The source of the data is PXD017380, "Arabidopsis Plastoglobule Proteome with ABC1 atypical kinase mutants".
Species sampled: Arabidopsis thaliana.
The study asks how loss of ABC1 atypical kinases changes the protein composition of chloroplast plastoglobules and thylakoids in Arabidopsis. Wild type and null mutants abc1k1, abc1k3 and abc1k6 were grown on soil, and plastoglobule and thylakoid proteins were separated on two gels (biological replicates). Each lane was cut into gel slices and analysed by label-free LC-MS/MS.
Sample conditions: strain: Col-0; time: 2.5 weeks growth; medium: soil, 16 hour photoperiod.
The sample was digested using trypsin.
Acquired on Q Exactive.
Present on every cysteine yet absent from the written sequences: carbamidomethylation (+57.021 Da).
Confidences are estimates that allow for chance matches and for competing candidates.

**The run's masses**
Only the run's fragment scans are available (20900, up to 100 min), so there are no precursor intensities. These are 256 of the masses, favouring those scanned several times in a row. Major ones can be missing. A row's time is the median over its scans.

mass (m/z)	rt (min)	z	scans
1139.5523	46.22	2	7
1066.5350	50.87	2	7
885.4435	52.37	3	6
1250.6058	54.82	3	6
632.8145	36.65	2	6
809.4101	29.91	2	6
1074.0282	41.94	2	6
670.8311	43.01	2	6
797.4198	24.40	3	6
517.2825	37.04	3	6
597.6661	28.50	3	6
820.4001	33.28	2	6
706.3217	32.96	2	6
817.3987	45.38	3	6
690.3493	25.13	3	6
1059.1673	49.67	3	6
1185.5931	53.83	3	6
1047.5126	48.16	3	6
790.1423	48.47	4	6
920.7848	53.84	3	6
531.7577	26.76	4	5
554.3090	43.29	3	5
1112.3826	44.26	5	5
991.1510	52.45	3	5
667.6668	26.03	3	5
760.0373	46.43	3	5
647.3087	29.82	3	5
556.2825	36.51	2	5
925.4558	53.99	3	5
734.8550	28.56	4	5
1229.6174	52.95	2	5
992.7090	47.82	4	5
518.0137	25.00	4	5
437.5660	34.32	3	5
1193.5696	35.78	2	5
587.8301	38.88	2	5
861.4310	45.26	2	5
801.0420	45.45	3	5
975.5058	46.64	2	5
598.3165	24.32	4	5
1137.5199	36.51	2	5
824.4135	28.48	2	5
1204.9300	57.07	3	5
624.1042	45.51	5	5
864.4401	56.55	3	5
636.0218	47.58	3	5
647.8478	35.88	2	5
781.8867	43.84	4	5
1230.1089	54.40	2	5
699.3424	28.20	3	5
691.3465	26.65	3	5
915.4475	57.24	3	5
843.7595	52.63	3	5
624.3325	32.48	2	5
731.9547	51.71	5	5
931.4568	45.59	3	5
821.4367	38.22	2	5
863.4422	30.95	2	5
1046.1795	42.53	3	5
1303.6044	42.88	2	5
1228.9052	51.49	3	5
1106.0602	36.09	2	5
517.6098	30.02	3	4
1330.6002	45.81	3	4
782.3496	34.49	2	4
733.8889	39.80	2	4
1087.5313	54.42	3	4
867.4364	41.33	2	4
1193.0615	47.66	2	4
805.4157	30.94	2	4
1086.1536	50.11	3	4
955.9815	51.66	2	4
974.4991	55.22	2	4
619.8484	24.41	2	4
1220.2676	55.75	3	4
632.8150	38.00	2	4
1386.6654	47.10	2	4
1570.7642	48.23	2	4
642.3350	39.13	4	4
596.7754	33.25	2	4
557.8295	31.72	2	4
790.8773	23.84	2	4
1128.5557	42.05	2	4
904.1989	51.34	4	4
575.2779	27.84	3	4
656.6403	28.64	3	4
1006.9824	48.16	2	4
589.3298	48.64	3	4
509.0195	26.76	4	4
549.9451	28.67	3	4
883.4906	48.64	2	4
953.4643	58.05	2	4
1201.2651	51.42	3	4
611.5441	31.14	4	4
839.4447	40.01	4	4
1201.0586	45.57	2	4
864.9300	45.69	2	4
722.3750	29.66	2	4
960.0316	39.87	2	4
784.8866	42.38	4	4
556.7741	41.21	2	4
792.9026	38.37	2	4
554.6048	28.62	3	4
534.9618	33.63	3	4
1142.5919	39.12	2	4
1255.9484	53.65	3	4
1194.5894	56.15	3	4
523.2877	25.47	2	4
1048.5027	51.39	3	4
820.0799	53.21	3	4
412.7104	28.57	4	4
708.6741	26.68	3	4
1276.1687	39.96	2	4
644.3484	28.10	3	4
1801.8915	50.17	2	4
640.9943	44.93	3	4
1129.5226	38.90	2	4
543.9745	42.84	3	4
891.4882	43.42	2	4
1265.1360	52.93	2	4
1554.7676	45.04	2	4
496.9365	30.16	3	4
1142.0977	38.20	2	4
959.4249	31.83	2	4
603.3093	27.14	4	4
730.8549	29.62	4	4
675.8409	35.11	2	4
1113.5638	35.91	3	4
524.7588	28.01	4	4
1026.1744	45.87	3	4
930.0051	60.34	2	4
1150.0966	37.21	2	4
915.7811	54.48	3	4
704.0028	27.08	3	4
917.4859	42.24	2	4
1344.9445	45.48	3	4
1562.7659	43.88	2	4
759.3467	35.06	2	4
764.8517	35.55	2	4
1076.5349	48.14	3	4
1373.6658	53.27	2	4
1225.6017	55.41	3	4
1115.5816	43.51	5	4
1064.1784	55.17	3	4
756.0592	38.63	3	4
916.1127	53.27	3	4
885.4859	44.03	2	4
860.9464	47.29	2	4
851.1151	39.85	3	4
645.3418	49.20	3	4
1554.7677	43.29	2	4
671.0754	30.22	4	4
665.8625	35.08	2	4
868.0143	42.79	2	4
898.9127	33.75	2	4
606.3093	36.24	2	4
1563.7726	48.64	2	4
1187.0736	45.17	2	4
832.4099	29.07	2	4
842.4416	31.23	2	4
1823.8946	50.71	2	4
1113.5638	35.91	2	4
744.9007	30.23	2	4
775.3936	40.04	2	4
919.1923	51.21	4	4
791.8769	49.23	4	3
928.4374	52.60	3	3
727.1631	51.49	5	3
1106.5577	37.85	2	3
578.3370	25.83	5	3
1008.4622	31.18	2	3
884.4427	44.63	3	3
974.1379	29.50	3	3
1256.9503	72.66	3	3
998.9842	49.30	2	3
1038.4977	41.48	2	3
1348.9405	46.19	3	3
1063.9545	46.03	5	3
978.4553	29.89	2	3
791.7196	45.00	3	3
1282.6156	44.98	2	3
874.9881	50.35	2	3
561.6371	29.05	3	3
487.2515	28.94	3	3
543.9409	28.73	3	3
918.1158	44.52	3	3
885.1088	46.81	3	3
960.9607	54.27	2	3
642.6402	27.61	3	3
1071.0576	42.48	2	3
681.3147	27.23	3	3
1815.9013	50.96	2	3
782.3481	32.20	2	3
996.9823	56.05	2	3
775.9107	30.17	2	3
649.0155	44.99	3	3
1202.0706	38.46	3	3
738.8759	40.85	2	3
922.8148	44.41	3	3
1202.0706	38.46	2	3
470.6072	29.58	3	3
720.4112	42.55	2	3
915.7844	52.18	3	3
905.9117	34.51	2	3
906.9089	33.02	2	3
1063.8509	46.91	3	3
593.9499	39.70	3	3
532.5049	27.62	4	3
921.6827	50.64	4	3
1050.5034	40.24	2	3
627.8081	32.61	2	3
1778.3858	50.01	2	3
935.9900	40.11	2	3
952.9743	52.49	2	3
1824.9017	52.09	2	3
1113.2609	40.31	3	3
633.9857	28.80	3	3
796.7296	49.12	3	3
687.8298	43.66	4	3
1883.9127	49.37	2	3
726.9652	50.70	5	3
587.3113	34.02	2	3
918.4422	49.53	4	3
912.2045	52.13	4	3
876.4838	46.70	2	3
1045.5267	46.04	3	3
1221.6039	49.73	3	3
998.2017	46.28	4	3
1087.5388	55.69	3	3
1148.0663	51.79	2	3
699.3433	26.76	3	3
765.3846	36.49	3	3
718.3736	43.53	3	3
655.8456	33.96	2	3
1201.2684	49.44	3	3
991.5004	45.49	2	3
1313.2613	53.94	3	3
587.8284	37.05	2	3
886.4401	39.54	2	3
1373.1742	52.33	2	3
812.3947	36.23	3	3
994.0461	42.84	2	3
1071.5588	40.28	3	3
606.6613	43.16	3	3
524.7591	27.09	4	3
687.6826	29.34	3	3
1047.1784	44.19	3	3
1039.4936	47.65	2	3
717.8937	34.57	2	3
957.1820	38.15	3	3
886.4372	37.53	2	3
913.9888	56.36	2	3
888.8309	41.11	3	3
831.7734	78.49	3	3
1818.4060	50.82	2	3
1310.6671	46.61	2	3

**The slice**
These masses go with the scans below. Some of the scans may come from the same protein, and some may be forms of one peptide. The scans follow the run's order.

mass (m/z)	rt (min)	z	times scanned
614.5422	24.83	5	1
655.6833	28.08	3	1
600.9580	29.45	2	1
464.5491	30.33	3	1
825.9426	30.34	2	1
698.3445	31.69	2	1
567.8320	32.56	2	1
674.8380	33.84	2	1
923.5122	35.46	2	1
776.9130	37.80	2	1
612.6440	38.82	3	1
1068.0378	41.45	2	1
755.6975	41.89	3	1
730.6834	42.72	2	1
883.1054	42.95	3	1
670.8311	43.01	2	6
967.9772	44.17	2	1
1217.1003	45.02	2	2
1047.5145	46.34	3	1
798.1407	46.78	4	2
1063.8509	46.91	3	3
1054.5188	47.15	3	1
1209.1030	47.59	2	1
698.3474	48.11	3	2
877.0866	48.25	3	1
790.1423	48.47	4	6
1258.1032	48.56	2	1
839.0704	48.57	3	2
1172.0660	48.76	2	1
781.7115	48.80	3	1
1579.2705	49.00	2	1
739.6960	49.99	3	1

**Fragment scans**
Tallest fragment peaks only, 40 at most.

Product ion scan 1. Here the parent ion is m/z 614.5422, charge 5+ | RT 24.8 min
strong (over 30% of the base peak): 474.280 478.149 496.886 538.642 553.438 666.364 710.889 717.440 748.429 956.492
Annotated peaks: 710.889 = b13++
Proposed peptide: SRPVM(ox)IHRAVLGSVERMFAILLEHYK, 30%; or SRPVMIHRAVLGSVERM(ox)FAILLEHYK, 25%; or none of these, 45%
Same sequence; the site is what is uncertain.
Source protein: Threonine--tRNA ligase, mitochondrial 1 (THRRS, O04630), if the peptide is right

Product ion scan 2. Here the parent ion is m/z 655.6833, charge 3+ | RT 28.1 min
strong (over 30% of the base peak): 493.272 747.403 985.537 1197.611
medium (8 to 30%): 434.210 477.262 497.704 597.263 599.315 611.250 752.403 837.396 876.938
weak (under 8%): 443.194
Annotated peaks: 477.262 = y4, 493.272 = y10++, 599.315 = y12++, 876.938 = y18++, 985.537 = y10, 1197.611 = y12
Proposed peptide: LVAAIDGQPDPGGPTVKDSK, 60%; or none of these, 40%
Source protein: UPF0603 protein At1g54780, chloroplastic (At1g54780, Q9ZVL6), if the peptide is right

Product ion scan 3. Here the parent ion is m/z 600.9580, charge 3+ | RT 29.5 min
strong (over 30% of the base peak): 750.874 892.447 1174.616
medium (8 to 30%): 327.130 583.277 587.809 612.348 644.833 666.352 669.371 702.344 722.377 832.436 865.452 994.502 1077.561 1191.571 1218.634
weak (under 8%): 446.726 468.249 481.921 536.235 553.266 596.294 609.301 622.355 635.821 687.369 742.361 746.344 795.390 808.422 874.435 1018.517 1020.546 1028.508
Annotated peaks: 327.130 = NPD internal, 446.726 = y7++, 468.249 = PELQ internal, 536.235 = y4-NH3, 553.266 = y4, 583.277 = PELQD internal, 587.809 = y10++, 609.301 = PDNPGK internal, 622.355 = PGKPEL internal, 635.821 = y11-H2O++, 644.833 = y11++, 666.352 = y5, 702.344 = y12++, 742.361 = y13-NH3++, 746.344 = b13++, 750.874 = y13++, 795.390 = y6, 874.435 = y7-H2O, 892.447 = y7, 1020.546 = y8, 1077.561 = y9, 1174.616 = y10
Proposed peptide: WNPDNPGKPELQDYK, 99%
Source protein: Succinate dehydrogenase [ubiquinone] iron-sulfur subunit 2, mitochondrial (SDH2-2, Q8LB02)

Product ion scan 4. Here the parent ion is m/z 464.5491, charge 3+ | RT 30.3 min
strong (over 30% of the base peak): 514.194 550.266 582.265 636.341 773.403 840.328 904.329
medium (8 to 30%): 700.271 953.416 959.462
Annotated peaks: 550.266 = y11-CH4SO++, 582.265 = y11++, 636.341 = y6, 773.403 = y7, 953.416 = b10-CH4SO, 959.462 = y9
Proposed peptide: DLGM(ox)ADHGGFDLK, 90%
Source protein: Riboflavin synthase (AT9943_LOCUS7240, A0A7G2E9R5)

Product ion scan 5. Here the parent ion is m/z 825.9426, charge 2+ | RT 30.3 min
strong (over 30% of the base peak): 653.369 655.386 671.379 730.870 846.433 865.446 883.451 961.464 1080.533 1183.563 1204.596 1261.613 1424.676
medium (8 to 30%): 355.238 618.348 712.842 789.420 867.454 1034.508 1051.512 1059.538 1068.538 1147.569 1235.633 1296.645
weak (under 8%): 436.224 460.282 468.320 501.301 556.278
Annotated peaks: 355.238 = b4, 468.320 = b5, 501.301 = y5, 653.369 = y7-H2O, 671.379 = y7, 865.446 = y9-H2O, 883.451 = y9, 1051.512 = y11-NH3, 1068.538 = y11, 1183.563 = y12, 1296.645 = y13
Proposed peptide: LVAAIDGQPDP(ox)GGPTVK, 30%; or LVAAIDGQP(ox)DPGGPTVK, 5%; or none of these, 65%
Same sequence; the site is what is uncertain.
Source protein: UPF0603 protein At1g54780, chloroplastic (At1g54780, Q9ZVL6), if the peptide is right

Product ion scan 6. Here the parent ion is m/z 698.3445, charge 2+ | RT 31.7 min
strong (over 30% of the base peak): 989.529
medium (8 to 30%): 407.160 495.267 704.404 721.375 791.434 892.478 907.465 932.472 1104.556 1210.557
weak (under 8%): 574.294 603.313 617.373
Annotated peaks: 407.160 = b4, 495.267 = y9++, 617.373 = y5, 704.404 = y6, 791.434 = y7, 892.478 = y8, 989.529 = y9, 1104.556 = y10
Proposed peptide: AGYDPTSSSLEIR, 99%
Source protein: Pyridoxal kinase (PK, Q8W1X2)

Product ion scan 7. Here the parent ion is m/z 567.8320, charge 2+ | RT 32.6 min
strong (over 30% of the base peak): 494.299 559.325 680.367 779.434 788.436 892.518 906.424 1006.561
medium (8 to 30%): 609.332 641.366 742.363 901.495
Annotated peaks: 494.299 = y4, 559.325 = parent-NH3++, 609.332 = y5, 641.366 = b6, 680.367 = y6, 779.434 = y7, 788.436 = b7, 892.518 = y8, 1006.561 = y9
Proposed peptide: KNLVADFISK, 99%
Source protein: Protein COFACTOR ASSEMBLY OF COMPLEX C SUBUNIT B CCB4, chloroplastic (CCB4, Q6NQK9)

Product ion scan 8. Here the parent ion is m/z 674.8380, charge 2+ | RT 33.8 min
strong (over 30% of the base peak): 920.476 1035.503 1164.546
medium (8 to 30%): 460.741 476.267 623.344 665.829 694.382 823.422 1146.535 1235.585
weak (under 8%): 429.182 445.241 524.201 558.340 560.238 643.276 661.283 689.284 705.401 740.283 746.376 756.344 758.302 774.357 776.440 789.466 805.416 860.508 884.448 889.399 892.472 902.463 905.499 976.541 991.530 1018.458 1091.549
Annotated peaks: 460.741 = y8++, 623.344 = y5, 661.283 = PEAFSE internal, 665.829 = parent-H2O++, 694.382 = y6, 805.416 = y7-H2O, 823.422 = y7, 902.463 = y8-H2O, 920.476 = y8, 1035.503 = y9, 1146.535 = y10-H2O, 1164.546 = y10, 1235.585 = y11
Proposed peptide: LAEDPEAFSELK, 99%
Source protein: Chlorophyll a-b binding protein 2.2, chloroplastic (LHCB2.2, Q9S7J7) (or a close relative)

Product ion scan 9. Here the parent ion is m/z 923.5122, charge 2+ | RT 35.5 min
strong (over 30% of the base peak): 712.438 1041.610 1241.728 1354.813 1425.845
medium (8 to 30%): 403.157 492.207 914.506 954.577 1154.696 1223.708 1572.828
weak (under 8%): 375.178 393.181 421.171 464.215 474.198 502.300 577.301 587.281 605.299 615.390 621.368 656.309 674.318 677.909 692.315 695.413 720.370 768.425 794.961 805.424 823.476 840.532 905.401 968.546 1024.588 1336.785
Annotated peaks: 393.181 = a4, 403.157 = b4-H2O, 421.171 = b4, 464.215 = a5, 474.198 = b5-H2O, 492.207 = b5, 502.300 = y4, 577.301 = a6, 587.281 = b6-H2O, 605.299 = b6, 615.390 = y5, 621.368 = y11++, 674.318 = b7-H2O, 677.909 = y12++, 695.413 = y6-NH3, 712.438 = y6, 794.961 = y14++, 805.424 = b8, 823.476 = y15++, 840.532 = y7, 914.506 = parent-H2O++, 954.577 = y8, 1024.588 = y9-NH3, 1041.610 = y9, 1154.696 = y10, 1223.708 = y11-H2O, 1241.728 = y11, 1336.785 = y12-H2O, 1354.813 = y12, 1425.845 = y13, 1572.828 = b15
Proposed peptide: EAGYAISLSNKPLLDVR, 99%
Source protein: Rhodanese-like domain-containing protein 11, chloroplastic (STR11, Q0WWT7)

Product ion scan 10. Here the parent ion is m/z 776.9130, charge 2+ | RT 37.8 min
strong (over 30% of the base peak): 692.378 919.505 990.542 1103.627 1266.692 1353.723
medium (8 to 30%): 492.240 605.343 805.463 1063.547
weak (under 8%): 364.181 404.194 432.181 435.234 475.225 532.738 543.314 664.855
Annotated peaks: 543.314 = y10-H2O++, 605.343 = y5, 692.378 = y6, 805.463 = y7, 919.505 = y8, 990.542 = y9, 1103.627 = y10, 1266.692 = y11, 1353.723 = y12
Proposed peptide: AQSYLANLSLYPGR, 99%
Source protein: Protein COFACTOR ASSEMBLY OF COMPLEX C SUBUNIT B CCB4, chloroplastic (CCB4, Q6NQK9)

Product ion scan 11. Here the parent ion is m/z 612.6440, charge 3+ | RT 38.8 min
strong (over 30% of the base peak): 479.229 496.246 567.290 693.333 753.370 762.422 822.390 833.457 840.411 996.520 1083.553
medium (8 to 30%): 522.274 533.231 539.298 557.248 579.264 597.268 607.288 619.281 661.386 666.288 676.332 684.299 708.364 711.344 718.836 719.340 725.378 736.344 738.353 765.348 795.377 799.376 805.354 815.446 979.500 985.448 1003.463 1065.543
Annotated peaks: 479.229 = b5-NH3, 496.246 = b5, 539.298 = a6, 567.290 = b6, 719.340 = y13-NH3++, 725.378 = a7, 736.344 = b7-NH3, 753.370 = b7, 762.422 = y7, 815.446 = y8-H2O, 822.390 = b8-H2O, 833.457 = y8, 840.411 = b8, 979.500 = y9-NH3, 985.448 = b9-H2O, 996.520 = y9, 1003.463 = b9, 1065.543 = y10-H2O, 1083.553 = y10
Proposed peptide: PVANNAWSYATNFVPGK, 90%
Source protein: Chlorophyll a-b binding protein 2.2, chloroplastic (LHCB2.2, Q9S7J7)

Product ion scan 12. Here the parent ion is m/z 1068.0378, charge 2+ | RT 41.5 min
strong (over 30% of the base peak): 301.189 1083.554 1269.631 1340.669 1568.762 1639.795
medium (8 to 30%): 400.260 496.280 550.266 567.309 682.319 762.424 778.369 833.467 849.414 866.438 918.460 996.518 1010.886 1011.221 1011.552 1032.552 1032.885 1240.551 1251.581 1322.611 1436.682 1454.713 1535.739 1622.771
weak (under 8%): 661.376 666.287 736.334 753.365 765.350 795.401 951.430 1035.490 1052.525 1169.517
Relative to scan 11, the neutral mass is about 299.15 Da heavier. Shared peaks include that scan's y7, y8, y9 and y10. Moved by the same mass: that scan's b5 to 795.401 (b8 here), b6 to 866.438 (b9 here), b7 to 1052.525 (b10 here).
Annotated peaks: 301.189 = y3, 400.260 = y4, 496.280 = b5, 567.309 = b6, 661.376 = y6, 762.424 = y7, 778.369 = b8-NH3, 795.401 = b8, 833.467 = y8, 849.414 = b9-NH3, 866.438 = b9, 918.460 = y17++, 996.518 = y9, 1035.490 = b10-NH3, 1052.525 = b10, 1083.554 = y10, 1269.631 = y11, 1340.669 = y12, 1436.682 = y13-H2O, 1454.713 = y13, 1568.762 = y14, 1622.771 = y15-NH3, 1639.795 = y15
Proposed peptide: LADPVANNAWSYATNFVPGK, 99%
Source protein: Chlorophyll a-b binding protein 2.2, chloroplastic (LHCB2.2, Q9S7J7)

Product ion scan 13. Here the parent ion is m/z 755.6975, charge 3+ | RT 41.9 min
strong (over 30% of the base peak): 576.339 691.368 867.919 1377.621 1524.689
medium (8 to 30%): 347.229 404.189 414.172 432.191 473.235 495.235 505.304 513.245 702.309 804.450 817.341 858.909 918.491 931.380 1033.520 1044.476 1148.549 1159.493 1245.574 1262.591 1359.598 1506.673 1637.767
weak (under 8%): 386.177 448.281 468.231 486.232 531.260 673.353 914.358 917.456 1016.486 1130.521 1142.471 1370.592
Annotated peaks: 347.229 = y3, 414.172 = b4-H2O, 432.191 = b4, 448.281 = y4, 505.304 = y5, 513.245 = b5-H2O, 531.260 = b5, 576.339 = y6, 673.353 = y7-H2O, 691.368 = y7, 702.309 = PIFDND internal, 804.450 = y8, 858.909 = y16-H2O++, 867.919 = y16++, 917.456 = y17++, 918.491 = y9, 1016.486 = y10-NH3, 1033.520 = y10, 1148.549 = y11, 1245.574 = y12-NH3, 1262.591 = y12, 1359.598 = y13-H2O, 1377.621 = y13, 1506.673 = y14-H2O, 1524.689 = y14, 1637.767 = y15
Proposed peptide: GSTWVPIFDNDDNLDAGTLSK, 99%
Source protein: Rhodanese-like domain-containing protein 11, chloroplastic (STR11, Q0WWT7)

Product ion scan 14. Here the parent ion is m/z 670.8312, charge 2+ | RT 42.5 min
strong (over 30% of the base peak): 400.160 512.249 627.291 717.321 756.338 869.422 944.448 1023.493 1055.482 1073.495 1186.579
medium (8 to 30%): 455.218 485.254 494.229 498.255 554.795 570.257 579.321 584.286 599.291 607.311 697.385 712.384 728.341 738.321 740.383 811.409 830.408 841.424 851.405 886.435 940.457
Annotated peaks: 400.160 = FDH internal, 494.229 = b5-NH3, 512.249 = b9++, 570.257 = y5, 607.311 = b6-NH3, 717.321 = y6, 830.408 = y7, 886.435 = b8, 944.448 = y8, 1023.493 = b9, 1055.482 = y9-H2O, 1073.495 = y9, 1186.579 = y10
Proposed peptide: GPIENLFDHIAD, 50%; or GPIENLFDHLAD, 50%
The sequence fits with Ile and with Leu.
Source protein: Chlorophyll a-b binding protein 2.2, chloroplastic (LHCB2.2, Q9S7J7) (or a close relative)

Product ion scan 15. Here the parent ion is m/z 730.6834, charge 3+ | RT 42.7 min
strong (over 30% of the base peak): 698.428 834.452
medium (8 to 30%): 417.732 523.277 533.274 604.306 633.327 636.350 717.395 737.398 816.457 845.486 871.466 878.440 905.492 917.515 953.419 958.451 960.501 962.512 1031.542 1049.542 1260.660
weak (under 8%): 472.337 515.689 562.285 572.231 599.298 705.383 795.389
Annotated peaks: 417.732 = y7++, 636.350 = y5, 737.398 = y6, 834.452 = y7, 905.492 = y8, 953.419 = b9, 962.512 = y9, 1031.542 = y10-H2O, 1049.542 = y10
Proposed peptide: VTSFAM(ox)GGWWSGAPTLSFNR picked at isotope +2, 65%; or VTSFAMGGW(ox)WSGAPTLSFNR picked at isotope +2, 20%; or none of these, 15%
Same sequence; the site is what is uncertain.
Source protein: Rhodanese-like domain-containing protein 11, chloroplastic (STR11, Q0WWT7)

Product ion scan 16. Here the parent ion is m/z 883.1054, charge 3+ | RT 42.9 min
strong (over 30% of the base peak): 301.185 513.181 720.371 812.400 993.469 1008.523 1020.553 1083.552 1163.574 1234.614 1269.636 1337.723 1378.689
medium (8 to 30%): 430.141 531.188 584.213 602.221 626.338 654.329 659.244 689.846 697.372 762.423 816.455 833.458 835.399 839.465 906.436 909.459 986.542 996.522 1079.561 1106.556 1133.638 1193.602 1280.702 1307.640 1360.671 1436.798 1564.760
Compared with scan 12, this peptide measures about 512.23 Da heavier. Recurring here: that scan's y7, y8, y9, y10 and y11. Shifted by that mass: scan 12's b5 to 1008.523 (b9 here), b6 to 1079.561 (b10 here), b8 to 1307.640 (b12 here), b9 to 1378.689 (b13 here), b10 to 1564.760 (b14 here).
Annotated peaks: 626.338 = b5, 654.329 = b12++, 689.846 = b13++, 697.372 = b6, 762.423 = y7, 812.400 = b7, 833.458 = y8, 909.459 = b8, 996.522 = y9, 1008.523 = b9, 1079.561 = b10, 1083.552 = y10, 1193.602 = b11, 1269.636 = y11, 1307.640 = b12, 1360.671 = b13-H2O, 1378.689 = b13, 1564.760 = b14
Proposed peptide: LFDHLADPVANNAWSYATNFVPGK, 99%
Source protein: Chlorophyll a-b binding protein 2.2, chloroplastic (LHCB2.2, Q9S7J7)

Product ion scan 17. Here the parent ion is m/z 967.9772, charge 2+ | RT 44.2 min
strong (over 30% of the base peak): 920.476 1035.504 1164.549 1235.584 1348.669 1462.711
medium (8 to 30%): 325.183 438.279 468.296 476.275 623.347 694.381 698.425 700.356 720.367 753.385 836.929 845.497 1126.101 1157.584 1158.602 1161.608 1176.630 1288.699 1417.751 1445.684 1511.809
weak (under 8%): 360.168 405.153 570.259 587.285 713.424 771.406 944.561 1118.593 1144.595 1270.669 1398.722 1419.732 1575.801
Against scan 8, the neutral mass is about 586.28 Da heavier. The peaks in common include that scan's y5, y6, y8, y9, y10 and y11.
Annotated peaks: 476.275 = y4, 570.259 = b5-NH3, 587.285 = b5, 623.347 = y5, 694.381 = y6, 771.406 = b7, 836.929 = y15++, 920.476 = y8, 1035.504 = y9, 1164.549 = y10, 1235.584 = y11, 1348.669 = y12, 1445.684 = y13-NH3, 1462.711 = y13, 1575.801 = y14
Proposed peptide: FDPLNLAEDPEAFSELK, 99%
Source protein: Chlorophyll a-b binding protein 2.2, chloroplastic (LHCB2.2, Q9S7J7) (or a close relative)

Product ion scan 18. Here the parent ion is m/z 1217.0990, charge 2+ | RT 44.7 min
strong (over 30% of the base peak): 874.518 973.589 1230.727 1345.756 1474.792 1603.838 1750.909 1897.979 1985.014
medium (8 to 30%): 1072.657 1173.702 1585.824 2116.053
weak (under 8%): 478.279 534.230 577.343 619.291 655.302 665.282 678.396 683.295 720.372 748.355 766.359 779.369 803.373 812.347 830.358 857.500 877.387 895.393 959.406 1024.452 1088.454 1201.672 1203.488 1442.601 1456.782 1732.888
Annotated peaks: 478.279 = y4, 577.343 = y5, 619.291 = b6-CH4SO, 655.302 = a6, 665.282 = b6-H2O, 678.396 = y6, 683.295 = b6, 766.359 = b7-CH4SO, 812.347 = b7-H2O, 830.358 = b7, 857.500 = y8-NH3, 874.518 = y8, 959.406 = b8, 973.589 = y9, 1024.452 = b9-CH4SO, 1072.657 = y10, 1088.454 = b9, 1173.702 = y11, 1203.488 = b10, 1230.727 = y12, 1345.756 = y13, 1442.601 = b13-H2O, 1456.782 = y14-H2O, 1474.792 = y14, 1585.824 = y15-H2O, 1603.838 = y15, 1732.888 = y16-H2O, 1750.909 = y16, 1897.979 = y17, 1985.014 = y18, 2116.053 = y19
Proposed peptide: LGM(ox)MSFFEEDGTVVPVTVVGFR, 90%; or LGMM(ox)SFFEEDGTVVPVTVVGFR, 5%
Same sequence; the site is what is uncertain.
Source protein: Large ribosomal subunit protein uL3c (RPL3A, Q9SKX4)

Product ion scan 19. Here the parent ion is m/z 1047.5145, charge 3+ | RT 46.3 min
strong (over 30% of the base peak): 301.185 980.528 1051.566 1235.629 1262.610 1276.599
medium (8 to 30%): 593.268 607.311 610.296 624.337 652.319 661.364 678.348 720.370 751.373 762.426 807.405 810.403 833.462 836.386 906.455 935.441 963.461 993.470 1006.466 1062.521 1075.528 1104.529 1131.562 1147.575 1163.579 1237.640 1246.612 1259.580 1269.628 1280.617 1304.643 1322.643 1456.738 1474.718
Annotated peaks: 301.185 = y3, 607.311 = b6-NH3, 624.337 = b6, 661.364 = y6, 751.373 = b14-NH3++, 762.426 = y7, 833.462 = y8, 1006.466 = b9-NH3, 1269.628 = y11, 1304.643 = b12-H2O, 1322.643 = b12
Proposed peptide: GPIENLFDHLADPVAN(-nh3)NAWSYATNFVPGK, 15%; or GPIENLFDHLADPVANN(-nh3)AWSYATNFVPGK, 15%; or none of these, 70%
Same sequence; the site is what is uncertain.
Source protein: Chlorophyll a-b binding protein 2.2, chloroplastic (LHCB2.2, Q9S7J7), if the peptide is right

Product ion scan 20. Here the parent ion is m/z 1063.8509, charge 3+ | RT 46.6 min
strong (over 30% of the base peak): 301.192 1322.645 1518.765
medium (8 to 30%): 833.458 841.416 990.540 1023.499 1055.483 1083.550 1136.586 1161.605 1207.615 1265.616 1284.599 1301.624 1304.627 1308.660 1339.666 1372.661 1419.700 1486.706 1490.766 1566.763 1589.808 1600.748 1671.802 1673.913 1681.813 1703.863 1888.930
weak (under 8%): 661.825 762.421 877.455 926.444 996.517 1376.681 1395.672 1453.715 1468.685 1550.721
Relative to scan 16, this peptide measures about 542.24 Da heavier. The peaks in common include that scan's y7, y8, y9 and y10.
Annotated peaks: 301.192 = y3, 661.825 = b12++, 762.421 = y7, 833.458 = y8, 996.517 = y9, 1023.499 = b9, 1083.550 = y10, 1136.586 = b10, 1207.615 = b11, 1284.599 = y11-NH3, 1301.624 = y11, 1304.627 = b12-H2O, 1322.645 = b12, 1372.661 = y12, 1419.700 = b13, 1468.685 = y13-H2O, 1486.706 = y13, 1490.766 = a14, 1518.765 = b14, 1566.763 = y28++, 1589.808 = b15, 1600.748 = y14, 1671.802 = y15, 1703.863 = b16, 1888.930 = b18
Proposed peptide: GPIENLFDHLADPVANNAW(diox)SYATNFVPGK, 90%
Source protein: Chlorophyll a-b binding protein 2.2, chloroplastic (LHCB2.2, Q9S7J7)

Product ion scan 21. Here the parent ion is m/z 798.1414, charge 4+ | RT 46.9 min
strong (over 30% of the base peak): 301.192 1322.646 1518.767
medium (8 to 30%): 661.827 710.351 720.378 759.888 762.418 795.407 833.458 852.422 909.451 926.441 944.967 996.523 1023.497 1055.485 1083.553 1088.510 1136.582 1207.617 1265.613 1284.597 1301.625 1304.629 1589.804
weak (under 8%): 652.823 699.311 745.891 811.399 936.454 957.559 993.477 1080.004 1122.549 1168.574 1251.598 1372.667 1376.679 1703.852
The same neutral mass as scan 20, in a different charge state and at about the same time. The peaks in common include scan 20's b16, y3, y7, y8, y9, y10, y11 and y12.
Annotated peaks: 301.192 = y3, 652.823 = b12-H2O++, 661.827 = b12++, 710.351 = b13++, 759.888 = b14++, 762.418 = y7, 795.407 = b15++, 833.458 = y8, 852.422 = b16++, 909.451 = b17++, 936.454 = b18-NH3++, 944.967 = b18++, 996.523 = y9, 1023.497 = b9, 1083.553 = y10, 1088.510 = b20-H2O++, 1136.582 = b10, 1207.617 = b11, 1284.597 = y11-NH3, 1301.625 = y11, 1304.629 = b12-H2O, 1322.646 = b12, 1372.667 = y12, 1518.767 = b14, 1589.804 = b15, 1703.852 = b16
Proposed peptide: GPIENLFDHLADPVANNAW(diox)SYATNFVPGK, 90%
Source protein: Chlorophyll a-b binding protein 2.2, chloroplastic (LHCB2.2, Q9S7J7)

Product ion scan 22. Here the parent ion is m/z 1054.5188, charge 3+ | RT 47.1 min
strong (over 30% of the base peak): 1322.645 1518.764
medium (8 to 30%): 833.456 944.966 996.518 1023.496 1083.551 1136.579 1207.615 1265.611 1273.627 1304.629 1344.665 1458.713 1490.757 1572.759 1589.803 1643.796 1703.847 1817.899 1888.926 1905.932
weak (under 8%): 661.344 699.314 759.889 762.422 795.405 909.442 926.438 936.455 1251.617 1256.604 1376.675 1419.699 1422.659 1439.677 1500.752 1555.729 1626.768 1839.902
Compared with scan 20, this peptide measures about 28.00 Da lighter. The peaks in common include that scan's b14, b15, b16, b18, y7, y8, y9 and y10. Moved by the same mass: that scan's y11 to 1273.627, y12 to 1344.665, y13 to 1458.713, y14 to 1572.759, y15 to 1643.796.
Annotated peaks: 759.889 = b14++, 762.422 = y7, 795.405 = b15++, 833.456 = y8, 909.442 = b17++, 936.455 = b18-NH3++, 944.966 = b18++, 996.518 = y9, 1023.496 = b9, 1083.551 = y10, 1136.579 = b10, 1207.615 = b11, 1256.604 = y11-NH3, 1273.627 = y11, 1304.629 = b12-H2O, 1322.645 = b12, 1344.665 = y12, 1419.699 = b13, 1458.713 = y13, 1500.752 = b14-H2O, 1518.764 = b14, 1555.729 = y14-NH3, 1572.759 = y14, 1589.803 = b15, 1626.768 = y15-NH3, 1643.796 = y15, 1703.847 = b16, 1817.899 = b17, 1839.902 = y17, 1888.926 = b18
Proposed peptide: GPIENLFDHLADPVANNAW(kyn)SYATNFVPGK, 90%
Source protein: Chlorophyll a-b binding protein 2.2, chloroplastic (LHCB2.2, Q9S7J7)

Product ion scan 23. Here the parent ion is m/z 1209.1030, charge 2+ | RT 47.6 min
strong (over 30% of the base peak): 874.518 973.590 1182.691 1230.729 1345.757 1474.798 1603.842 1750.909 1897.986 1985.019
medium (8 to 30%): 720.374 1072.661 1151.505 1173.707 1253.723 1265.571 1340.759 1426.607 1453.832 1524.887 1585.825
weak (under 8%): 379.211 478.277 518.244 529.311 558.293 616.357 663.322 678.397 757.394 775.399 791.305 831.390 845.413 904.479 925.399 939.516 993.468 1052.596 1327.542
Relative to scan 18, this peptide measures about 15.99 Da lighter. Shared peaks include that scan's y11, y12, y13, y14, y15, y16, y17 and y18.
Annotated peaks: 379.211 = y3, 478.277 = y4, 678.397 = y6, 874.518 = y8, 925.399 = b8-H2O, 973.590 = y9, 1072.661 = y10, 1173.707 = y11, 1230.729 = y12, 1327.542 = b12-H2O, 1345.757 = y13, 1426.607 = b13-H2O, 1474.798 = y14, 1585.825 = y15-H2O, 1603.842 = y15, 1750.909 = y16, 1897.986 = y17, 1985.019 = y18
Proposed peptide: LGMMSFFEEDGTVVPVTVVGFR, 99%
Source protein: Large ribosomal subunit protein uL3c (RPL3A, Q9SKX4)

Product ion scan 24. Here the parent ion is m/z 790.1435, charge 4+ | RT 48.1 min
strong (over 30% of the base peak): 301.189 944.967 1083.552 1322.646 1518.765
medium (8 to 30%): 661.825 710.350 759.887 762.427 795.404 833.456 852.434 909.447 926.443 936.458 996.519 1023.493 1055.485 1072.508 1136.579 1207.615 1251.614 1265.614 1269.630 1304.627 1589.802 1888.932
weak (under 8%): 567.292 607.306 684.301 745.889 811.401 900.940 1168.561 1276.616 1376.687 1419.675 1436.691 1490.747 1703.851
Against scan 22, this peptide measures about 3.99 Da lighter. Recurring here: that scan's b15++, b16, b17++, b18, b18++, y8, y9 and y10. Moved by the same mass: scan 22's y11 to 1269.630.
Annotated peaks: 301.189 = y3, 567.292 = PVANNA internal, 607.306 = b6-NH3, 661.825 = b12++, 710.350 = b13++, 759.887 = b14++, 795.404 = b15++, 811.401 = y15-H2O++, 833.456 = y8, 852.434 = b16++, 900.940 = b17-NH3++, 909.447 = b17++, 936.458 = b18-NH3++, 944.967 = b18++, 996.519 = y9, 1023.493 = b9, 1072.508 = b20-H2O++, 1083.552 = y10, 1136.579 = b10, 1207.615 = b11, 1251.614 = y11-H2O, 1269.630 = y11, 1304.627 = b12-H2O, 1322.646 = b12, 1436.691 = y13-H2O, 1518.765 = b14, 1589.802 = b15, 1703.851 = b16, 1888.932 = b18
Proposed peptide: GPIENLFDHLADPVANNAWSYATNFVPGK, 99%
Source protein: Chlorophyll a-b binding protein 2.2, chloroplastic (LHCB2.2, Q9S7J7)

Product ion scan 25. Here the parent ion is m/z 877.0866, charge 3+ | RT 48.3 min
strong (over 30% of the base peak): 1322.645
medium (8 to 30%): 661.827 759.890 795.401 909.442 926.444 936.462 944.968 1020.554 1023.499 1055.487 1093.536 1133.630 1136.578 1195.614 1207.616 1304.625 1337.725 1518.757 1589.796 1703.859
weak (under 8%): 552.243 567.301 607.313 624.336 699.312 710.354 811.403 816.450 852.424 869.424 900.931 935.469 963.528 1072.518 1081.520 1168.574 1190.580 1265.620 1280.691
Compared with scan 24, the neutral mass is about 528.31 Da lighter. The peaks in common include that scan's b14, b14++, b15, b15++, b16, b16++, b17++ and b18++.
Annotated peaks: 607.313 = b6-NH3, 624.336 = b6, 661.827 = b12++, 710.354 = b13++, 759.890 = b14++, 795.401 = b15++, 852.424 = b16++, 900.931 = b17-NH3++, 909.442 = b17++, 936.462 = b18-NH3++, 944.968 = b18++, 1023.499 = b9, 1072.518 = b20-H2O++, 1081.520 = b20++, 1136.578 = b10, 1190.580 = b11-NH3, 1207.616 = b11, 1304.625 = b12-H2O, 1322.645 = b12, 1518.757 = b14, 1589.796 = b15, 1703.859 = b16
Proposed peptide: GPIENLFDHLADPVANNAWSYATN, 99%
Source protein: Chlorophyll a-b binding protein 2.2, chloroplastic (LHCB2.2, Q9S7J7) (or a close relative)

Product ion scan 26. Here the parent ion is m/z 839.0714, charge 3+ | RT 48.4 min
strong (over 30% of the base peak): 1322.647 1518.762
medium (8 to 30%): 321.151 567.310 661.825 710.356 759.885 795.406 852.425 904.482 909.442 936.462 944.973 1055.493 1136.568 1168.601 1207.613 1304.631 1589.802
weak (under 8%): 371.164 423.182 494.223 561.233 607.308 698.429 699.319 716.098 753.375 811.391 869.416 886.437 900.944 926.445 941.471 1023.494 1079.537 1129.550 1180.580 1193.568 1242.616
Against scan 25, the neutral mass is about 114.05 Da lighter. Shared peaks include that scan's b13++, b14, b14++, b15, b15++, b16++, b17++ and b18++.
Annotated peaks: 423.182 = y4-H2O, 494.223 = b5-NH3, 607.308 = b6-NH3, 661.825 = b12++, 710.356 = b13++, 759.885 = b14++, 795.406 = b15++, 852.425 = b16++, 869.416 = b8-NH3, 886.437 = b8, 900.944 = b17-NH3++, 909.442 = b17++, 936.462 = b18-NH3++, 944.973 = b18++, 1023.494 = b9, 1136.568 = b10, 1193.568 = y11, 1207.613 = b11, 1304.631 = b12-H2O, 1322.647 = b12, 1518.762 = b14, 1589.802 = b15
Proposed peptide: GPIENLFDHLADPVANNAWSYAT, 99%
Source protein: Chlorophyll a-b binding protein 2.2, chloroplastic (LHCB2.2, Q9S7J7) (or a close relative)

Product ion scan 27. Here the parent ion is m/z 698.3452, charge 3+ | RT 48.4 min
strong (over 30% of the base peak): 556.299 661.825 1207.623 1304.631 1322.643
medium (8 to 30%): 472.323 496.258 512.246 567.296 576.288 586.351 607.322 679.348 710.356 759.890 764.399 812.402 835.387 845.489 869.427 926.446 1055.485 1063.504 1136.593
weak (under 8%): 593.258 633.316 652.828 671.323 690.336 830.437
Annotated peaks: 496.258 = PVANN internal, 512.246 = b9++, 567.296 = PVANNA internal, 607.322 = b6-NH3, 652.828 = b12-H2O++, 661.825 = b12++, 710.356 = b13++, 759.890 = b14++, 869.427 = b8-NH3, 1136.593 = b10, 1207.623 = b11, 1304.631 = b12-H2O, 1322.643 = b12
Proposed peptide: GPIENLFDHIADPVANNAW, 35%; or GPIENLFDHLADPVANNAW, 35%; or none of these, 30%
The sequence fits with Ile and with Leu.
Source protein: Chlorophyll a-b binding protein 2.2, chloroplastic (LHCB2.2, Q9S7J7) (or a close relative), if the peptide is right

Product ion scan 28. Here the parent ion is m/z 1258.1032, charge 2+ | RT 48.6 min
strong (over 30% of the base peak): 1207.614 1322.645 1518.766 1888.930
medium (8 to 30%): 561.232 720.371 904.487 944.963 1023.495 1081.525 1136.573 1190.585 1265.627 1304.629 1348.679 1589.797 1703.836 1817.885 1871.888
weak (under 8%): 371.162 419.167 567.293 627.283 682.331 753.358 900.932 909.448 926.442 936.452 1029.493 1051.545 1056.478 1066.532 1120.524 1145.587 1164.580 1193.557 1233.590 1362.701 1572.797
The same neutral mass as scan 26, at another charge and at about the same time. The peaks in common include scan 26's b10, b11, b12, b14, b15, b17++, b18++ and y11.
Annotated peaks: 567.293 = PVANNA internal, 627.283 = y5, 900.932 = b17-NH3++, 909.448 = b17++, 936.452 = b18-NH3++, 944.963 = b18++, 1023.495 = b9, 1029.493 = b19-NH3++, 1081.525 = b20++, 1136.573 = b10, 1190.585 = b11-NH3, 1193.557 = y11, 1207.614 = b11, 1304.629 = b12-H2O, 1322.645 = b12, 1518.766 = b14, 1572.797 = b15-NH3, 1589.797 = b15, 1703.836 = b16, 1817.885 = b17, 1871.888 = b18-NH3, 1888.930 = b18
Proposed peptide: GPIENLFDHLADPVANNAWSYAT, 90%
Source protein: Chlorophyll a-b binding protein 2.2, chloroplastic (LHCB2.2, Q9S7J7) (or a close relative)

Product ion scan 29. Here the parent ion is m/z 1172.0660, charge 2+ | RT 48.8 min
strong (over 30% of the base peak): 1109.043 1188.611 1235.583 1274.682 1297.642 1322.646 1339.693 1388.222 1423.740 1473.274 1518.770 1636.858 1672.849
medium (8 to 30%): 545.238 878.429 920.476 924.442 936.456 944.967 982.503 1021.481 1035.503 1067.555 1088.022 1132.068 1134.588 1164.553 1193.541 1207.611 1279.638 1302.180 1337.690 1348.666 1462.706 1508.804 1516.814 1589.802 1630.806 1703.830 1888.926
Relative to scan 28, the neutral mass is about 172.07 Da lighter. The peaks in common include scan 28's b11, b12, b14, b15, b16, b18 and b18++. Shifted by that mass: that scan's y11 to 1021.481 (y9 here).
Annotated peaks: 936.456 = b18-NH3++, 944.967 = b18++, 1021.481 = y9, 1207.611 = b11, 1322.646 = b12, 1518.770 = b14, 1589.802 = b15, 1703.830 = b16, 1888.926 = b18
Proposed peptide: GPIENLFDHLADPVANNAWSY, 85%; or none of these, 15%
Source protein: Chlorophyll a-b binding protein 2.2, chloroplastic (LHCB2.2, Q9S7J7) (or a close relative)

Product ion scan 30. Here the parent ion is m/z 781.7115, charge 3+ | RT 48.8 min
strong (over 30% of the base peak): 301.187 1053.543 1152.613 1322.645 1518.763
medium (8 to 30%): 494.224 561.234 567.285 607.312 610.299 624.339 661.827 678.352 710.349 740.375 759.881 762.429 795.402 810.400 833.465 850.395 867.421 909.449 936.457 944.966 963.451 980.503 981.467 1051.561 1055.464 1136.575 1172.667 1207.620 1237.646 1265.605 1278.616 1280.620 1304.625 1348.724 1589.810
Same neutral mass as scan 29, at another charge and at about the same time. Shared peaks include that scan's b11, b12, b14, b15 and b18++.
Annotated peaks: 494.224 = b5-NH3, 607.312 = b6-NH3, 624.339 = b6, 661.827 = b12++, 710.349 = b13++, 759.881 = b14++, 795.402 = b15++, 909.449 = b17++, 936.457 = b18-NH3++, 944.966 = b18++, 1136.575 = b10, 1207.620 = b11, 1304.625 = b12-H2O, 1322.645 = b12, 1518.763 = b14, 1589.810 = b15
Proposed peptide: GPIENLFDHLADPVANNAWSY, 90%
Source protein: Chlorophyll a-b binding protein 2.2, chloroplastic (LHCB2.2, Q9S7J7) (or a close relative)

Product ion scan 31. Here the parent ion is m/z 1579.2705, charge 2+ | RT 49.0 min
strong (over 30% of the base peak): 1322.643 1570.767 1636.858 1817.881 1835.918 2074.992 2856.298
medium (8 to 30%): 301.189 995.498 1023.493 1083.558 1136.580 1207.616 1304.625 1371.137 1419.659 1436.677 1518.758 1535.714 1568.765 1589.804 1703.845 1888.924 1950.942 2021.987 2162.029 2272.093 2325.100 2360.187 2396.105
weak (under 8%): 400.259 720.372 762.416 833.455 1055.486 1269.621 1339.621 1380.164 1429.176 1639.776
The same neutral mass as scan 24, in a different charge state. Shared peaks include scan 24's b14, b15, b16, b18, y3, y8, y10 and y11.
Annotated peaks: 301.189 = y3, 400.259 = y4, 762.416 = y7, 833.455 = y8, 995.498 = a9, 1023.493 = b9, 1083.558 = y10, 1136.580 = b10, 1207.616 = b11, 1269.621 = y11, 1304.625 = b12-H2O, 1322.643 = b12, 1371.137 = b25-NH3++, 1429.176 = b26++, 1436.677 = y13-H2O, 1518.758 = b14, 1568.765 = y14, 1570.767 = parent-NH3++, 1589.804 = b15, 1639.776 = y15, 1703.845 = b16, 1817.881 = b17, 1835.918 = y17, 1888.924 = b18, 1950.942 = y18, 2021.987 = y19, 2074.992 = b19, 2162.029 = b20, 2272.093 = y21, 2325.100 = b21, 2396.105 = b22
Proposed peptide: GPIENLFDHLADPVANNAWSYATNFVPGK, 90%
Source protein: Chlorophyll a-b binding protein 2.2, chloroplastic (LHCB2.2, Q9S7J7)

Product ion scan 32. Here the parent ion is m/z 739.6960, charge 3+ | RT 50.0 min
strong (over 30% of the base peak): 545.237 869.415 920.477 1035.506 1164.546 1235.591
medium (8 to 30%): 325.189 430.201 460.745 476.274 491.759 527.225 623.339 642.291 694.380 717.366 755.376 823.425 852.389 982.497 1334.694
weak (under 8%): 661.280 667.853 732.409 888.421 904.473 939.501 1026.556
Relative to scan 17, the neutral mass is about 282.13 Da heavier. Recurring here: that scan's y4, y5, y6, y8, y9, y10 and y11. Shifted by that mass: that scan's b5 to 869.415 (b9 here).
Annotated peaks: 325.189 = PLN internal, 460.745 = y8++, 476.274 = y4, 527.225 = b6-H2O, 545.237 = b6, 623.339 = y5, 642.291 = b7, 694.380 = y6, 755.376 = b8, 823.425 = y7, 852.389 = b9-NH3, 869.415 = b9, 920.477 = y8, 982.497 = b10, 1035.506 = y9, 1164.546 = y10, 1235.591 = y11
Proposed peptide: PGGAFDPLNLAEDPEAFSELK, 99%
Source protein: Chlorophyll a-b binding protein 2.2, chloroplastic (LHCB2.2, Q9S7J7) (or a close relative)

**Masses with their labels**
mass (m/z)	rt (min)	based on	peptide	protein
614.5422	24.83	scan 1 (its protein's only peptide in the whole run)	SRPVM(ox)IHRAVLGSVERMFAILLEHYK (only a guess)	THRRS, if the peptide is right (rests on one peptide)
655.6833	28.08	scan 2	LVAAIDGQPDPGGPTVKDSK (uncertain)	At1g54780, if the peptide is right
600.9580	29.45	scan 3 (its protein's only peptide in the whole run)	WNPDNPGKPELQDYK	SDH2-2 (rests on one peptide)
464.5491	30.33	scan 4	DLGM(ox)ADHGGFDLK	Riboflavin synthase (A0A7G2E9R5)
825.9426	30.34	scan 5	LVAAIDGQPDP(ox)GGPTVK (only a guess)	At1g54780, if the peptide is right
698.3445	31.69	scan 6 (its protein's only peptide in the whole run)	AGYDPTSSSLEIR	PK (rests on one peptide)
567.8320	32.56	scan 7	KNLVADFISK	CCB4
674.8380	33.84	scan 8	LAEDPEAFSELK	LHCB2.2 (or a close relative)
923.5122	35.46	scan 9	EAGYAISLSNKPLLDVR	STR11
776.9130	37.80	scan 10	AQSYLANLSLYPGR	CCB4
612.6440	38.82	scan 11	PVANNAWSYATNFVPGK	LHCB2.2
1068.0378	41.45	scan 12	LADPVANNAWSYATNFVPGK	LHCB2.2
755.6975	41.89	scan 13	GSTWVPIFDNDDNLDAGTLSK	STR11
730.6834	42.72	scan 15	VTSFAM(ox)GGWWSGAPTLSFNR picked at isotope +2 (site uncertain)	STR11
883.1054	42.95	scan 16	LFDHLADPVANNAWSYATNFVPGK	LHCB2.2
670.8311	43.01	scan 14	GPIENLFDHIAD (I or L uncertain)	LHCB2.2 (or a close relative)
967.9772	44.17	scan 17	FDPLNLAEDPEAFSELK	LHCB2.2 (or a close relative)
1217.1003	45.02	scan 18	LGM(ox)MSFFEEDGTVVPVTVVGFR (site uncertain)	RPL3A
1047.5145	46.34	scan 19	GPIENLFDHLADPVAN(-nh3)NAWSYATNFVPGK (only a guess)	LHCB2.2, if the peptide is right
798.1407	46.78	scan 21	GPIENLFDHLADPVANNAW(diox)SYATNFVPGK	LHCB2.2
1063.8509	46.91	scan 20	GPIENLFDHLADPVANNAW(diox)SYATNFVPGK	LHCB2.2
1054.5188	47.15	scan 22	GPIENLFDHLADPVANNAW(kyn)SYATNFVPGK	LHCB2.2
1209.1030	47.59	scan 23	LGMMSFFEEDGTVVPVTVVGFR	RPL3A
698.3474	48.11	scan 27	GPIENLFDHIADPVANNAW (only a guess)	LHCB2.2 (or a close relative), if the peptide is right
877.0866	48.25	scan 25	GPIENLFDHLADPVANNAWSYATN	LHCB2.2 (or a close relative)
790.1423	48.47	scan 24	GPIENLFDHLADPVANNAWSYATNFVPGK	LHCB2.2
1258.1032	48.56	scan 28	GPIENLFDHLADPVANNAWSYAT	LHCB2.2 (or a close relative)
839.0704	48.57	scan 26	GPIENLFDHLADPVANNAWSYAT	LHCB2.2 (or a close relative)
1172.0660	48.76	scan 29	GPIENLFDHLADPVANNAWSY	LHCB2.2 (or a close relative)
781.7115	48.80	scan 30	GPIENLFDHLADPVANNAWSY	LHCB2.2 (or a close relative)
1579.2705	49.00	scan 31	GPIENLFDHLADPVANNAWSYATNFVPGK	LHCB2.2
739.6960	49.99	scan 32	PGGAFDPLNLAEDPEAFSELK	LHCB2.2 (or a close relative)

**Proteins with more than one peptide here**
- Scans 7 and 10: 2 peptides of Protein COFACTOR ASSEMBLY OF COMPLEX C SUBUNIT B CCB4, chloroplastic (CCB4, Q6NQK9). These scans cover residues 52-61 and 216-229 of its 297 residues.
- Scans 8, 11, 12, 14, 16, 17, 20, 21, 22, 24, 25, 26, 28, 29, 30, 31 and 32: 11 peptides of Chlorophyll a-b binding protein 2.2, chloroplastic (LHCB2.2, Q9S7J7). These scans cover residues 190-210 and 237-265 of its 265 residues. 7 of the peptides could also come from a close relative. Scans 19 and 27 may belong here too.
- Scans 9, 13 and 15: 3 peptides of Rhodanese-like domain-containing protein 11, chloroplastic (STR11, Q0WWT7). These scans cover residues 95-111, 123-143 and 145-164 of its 292 residues.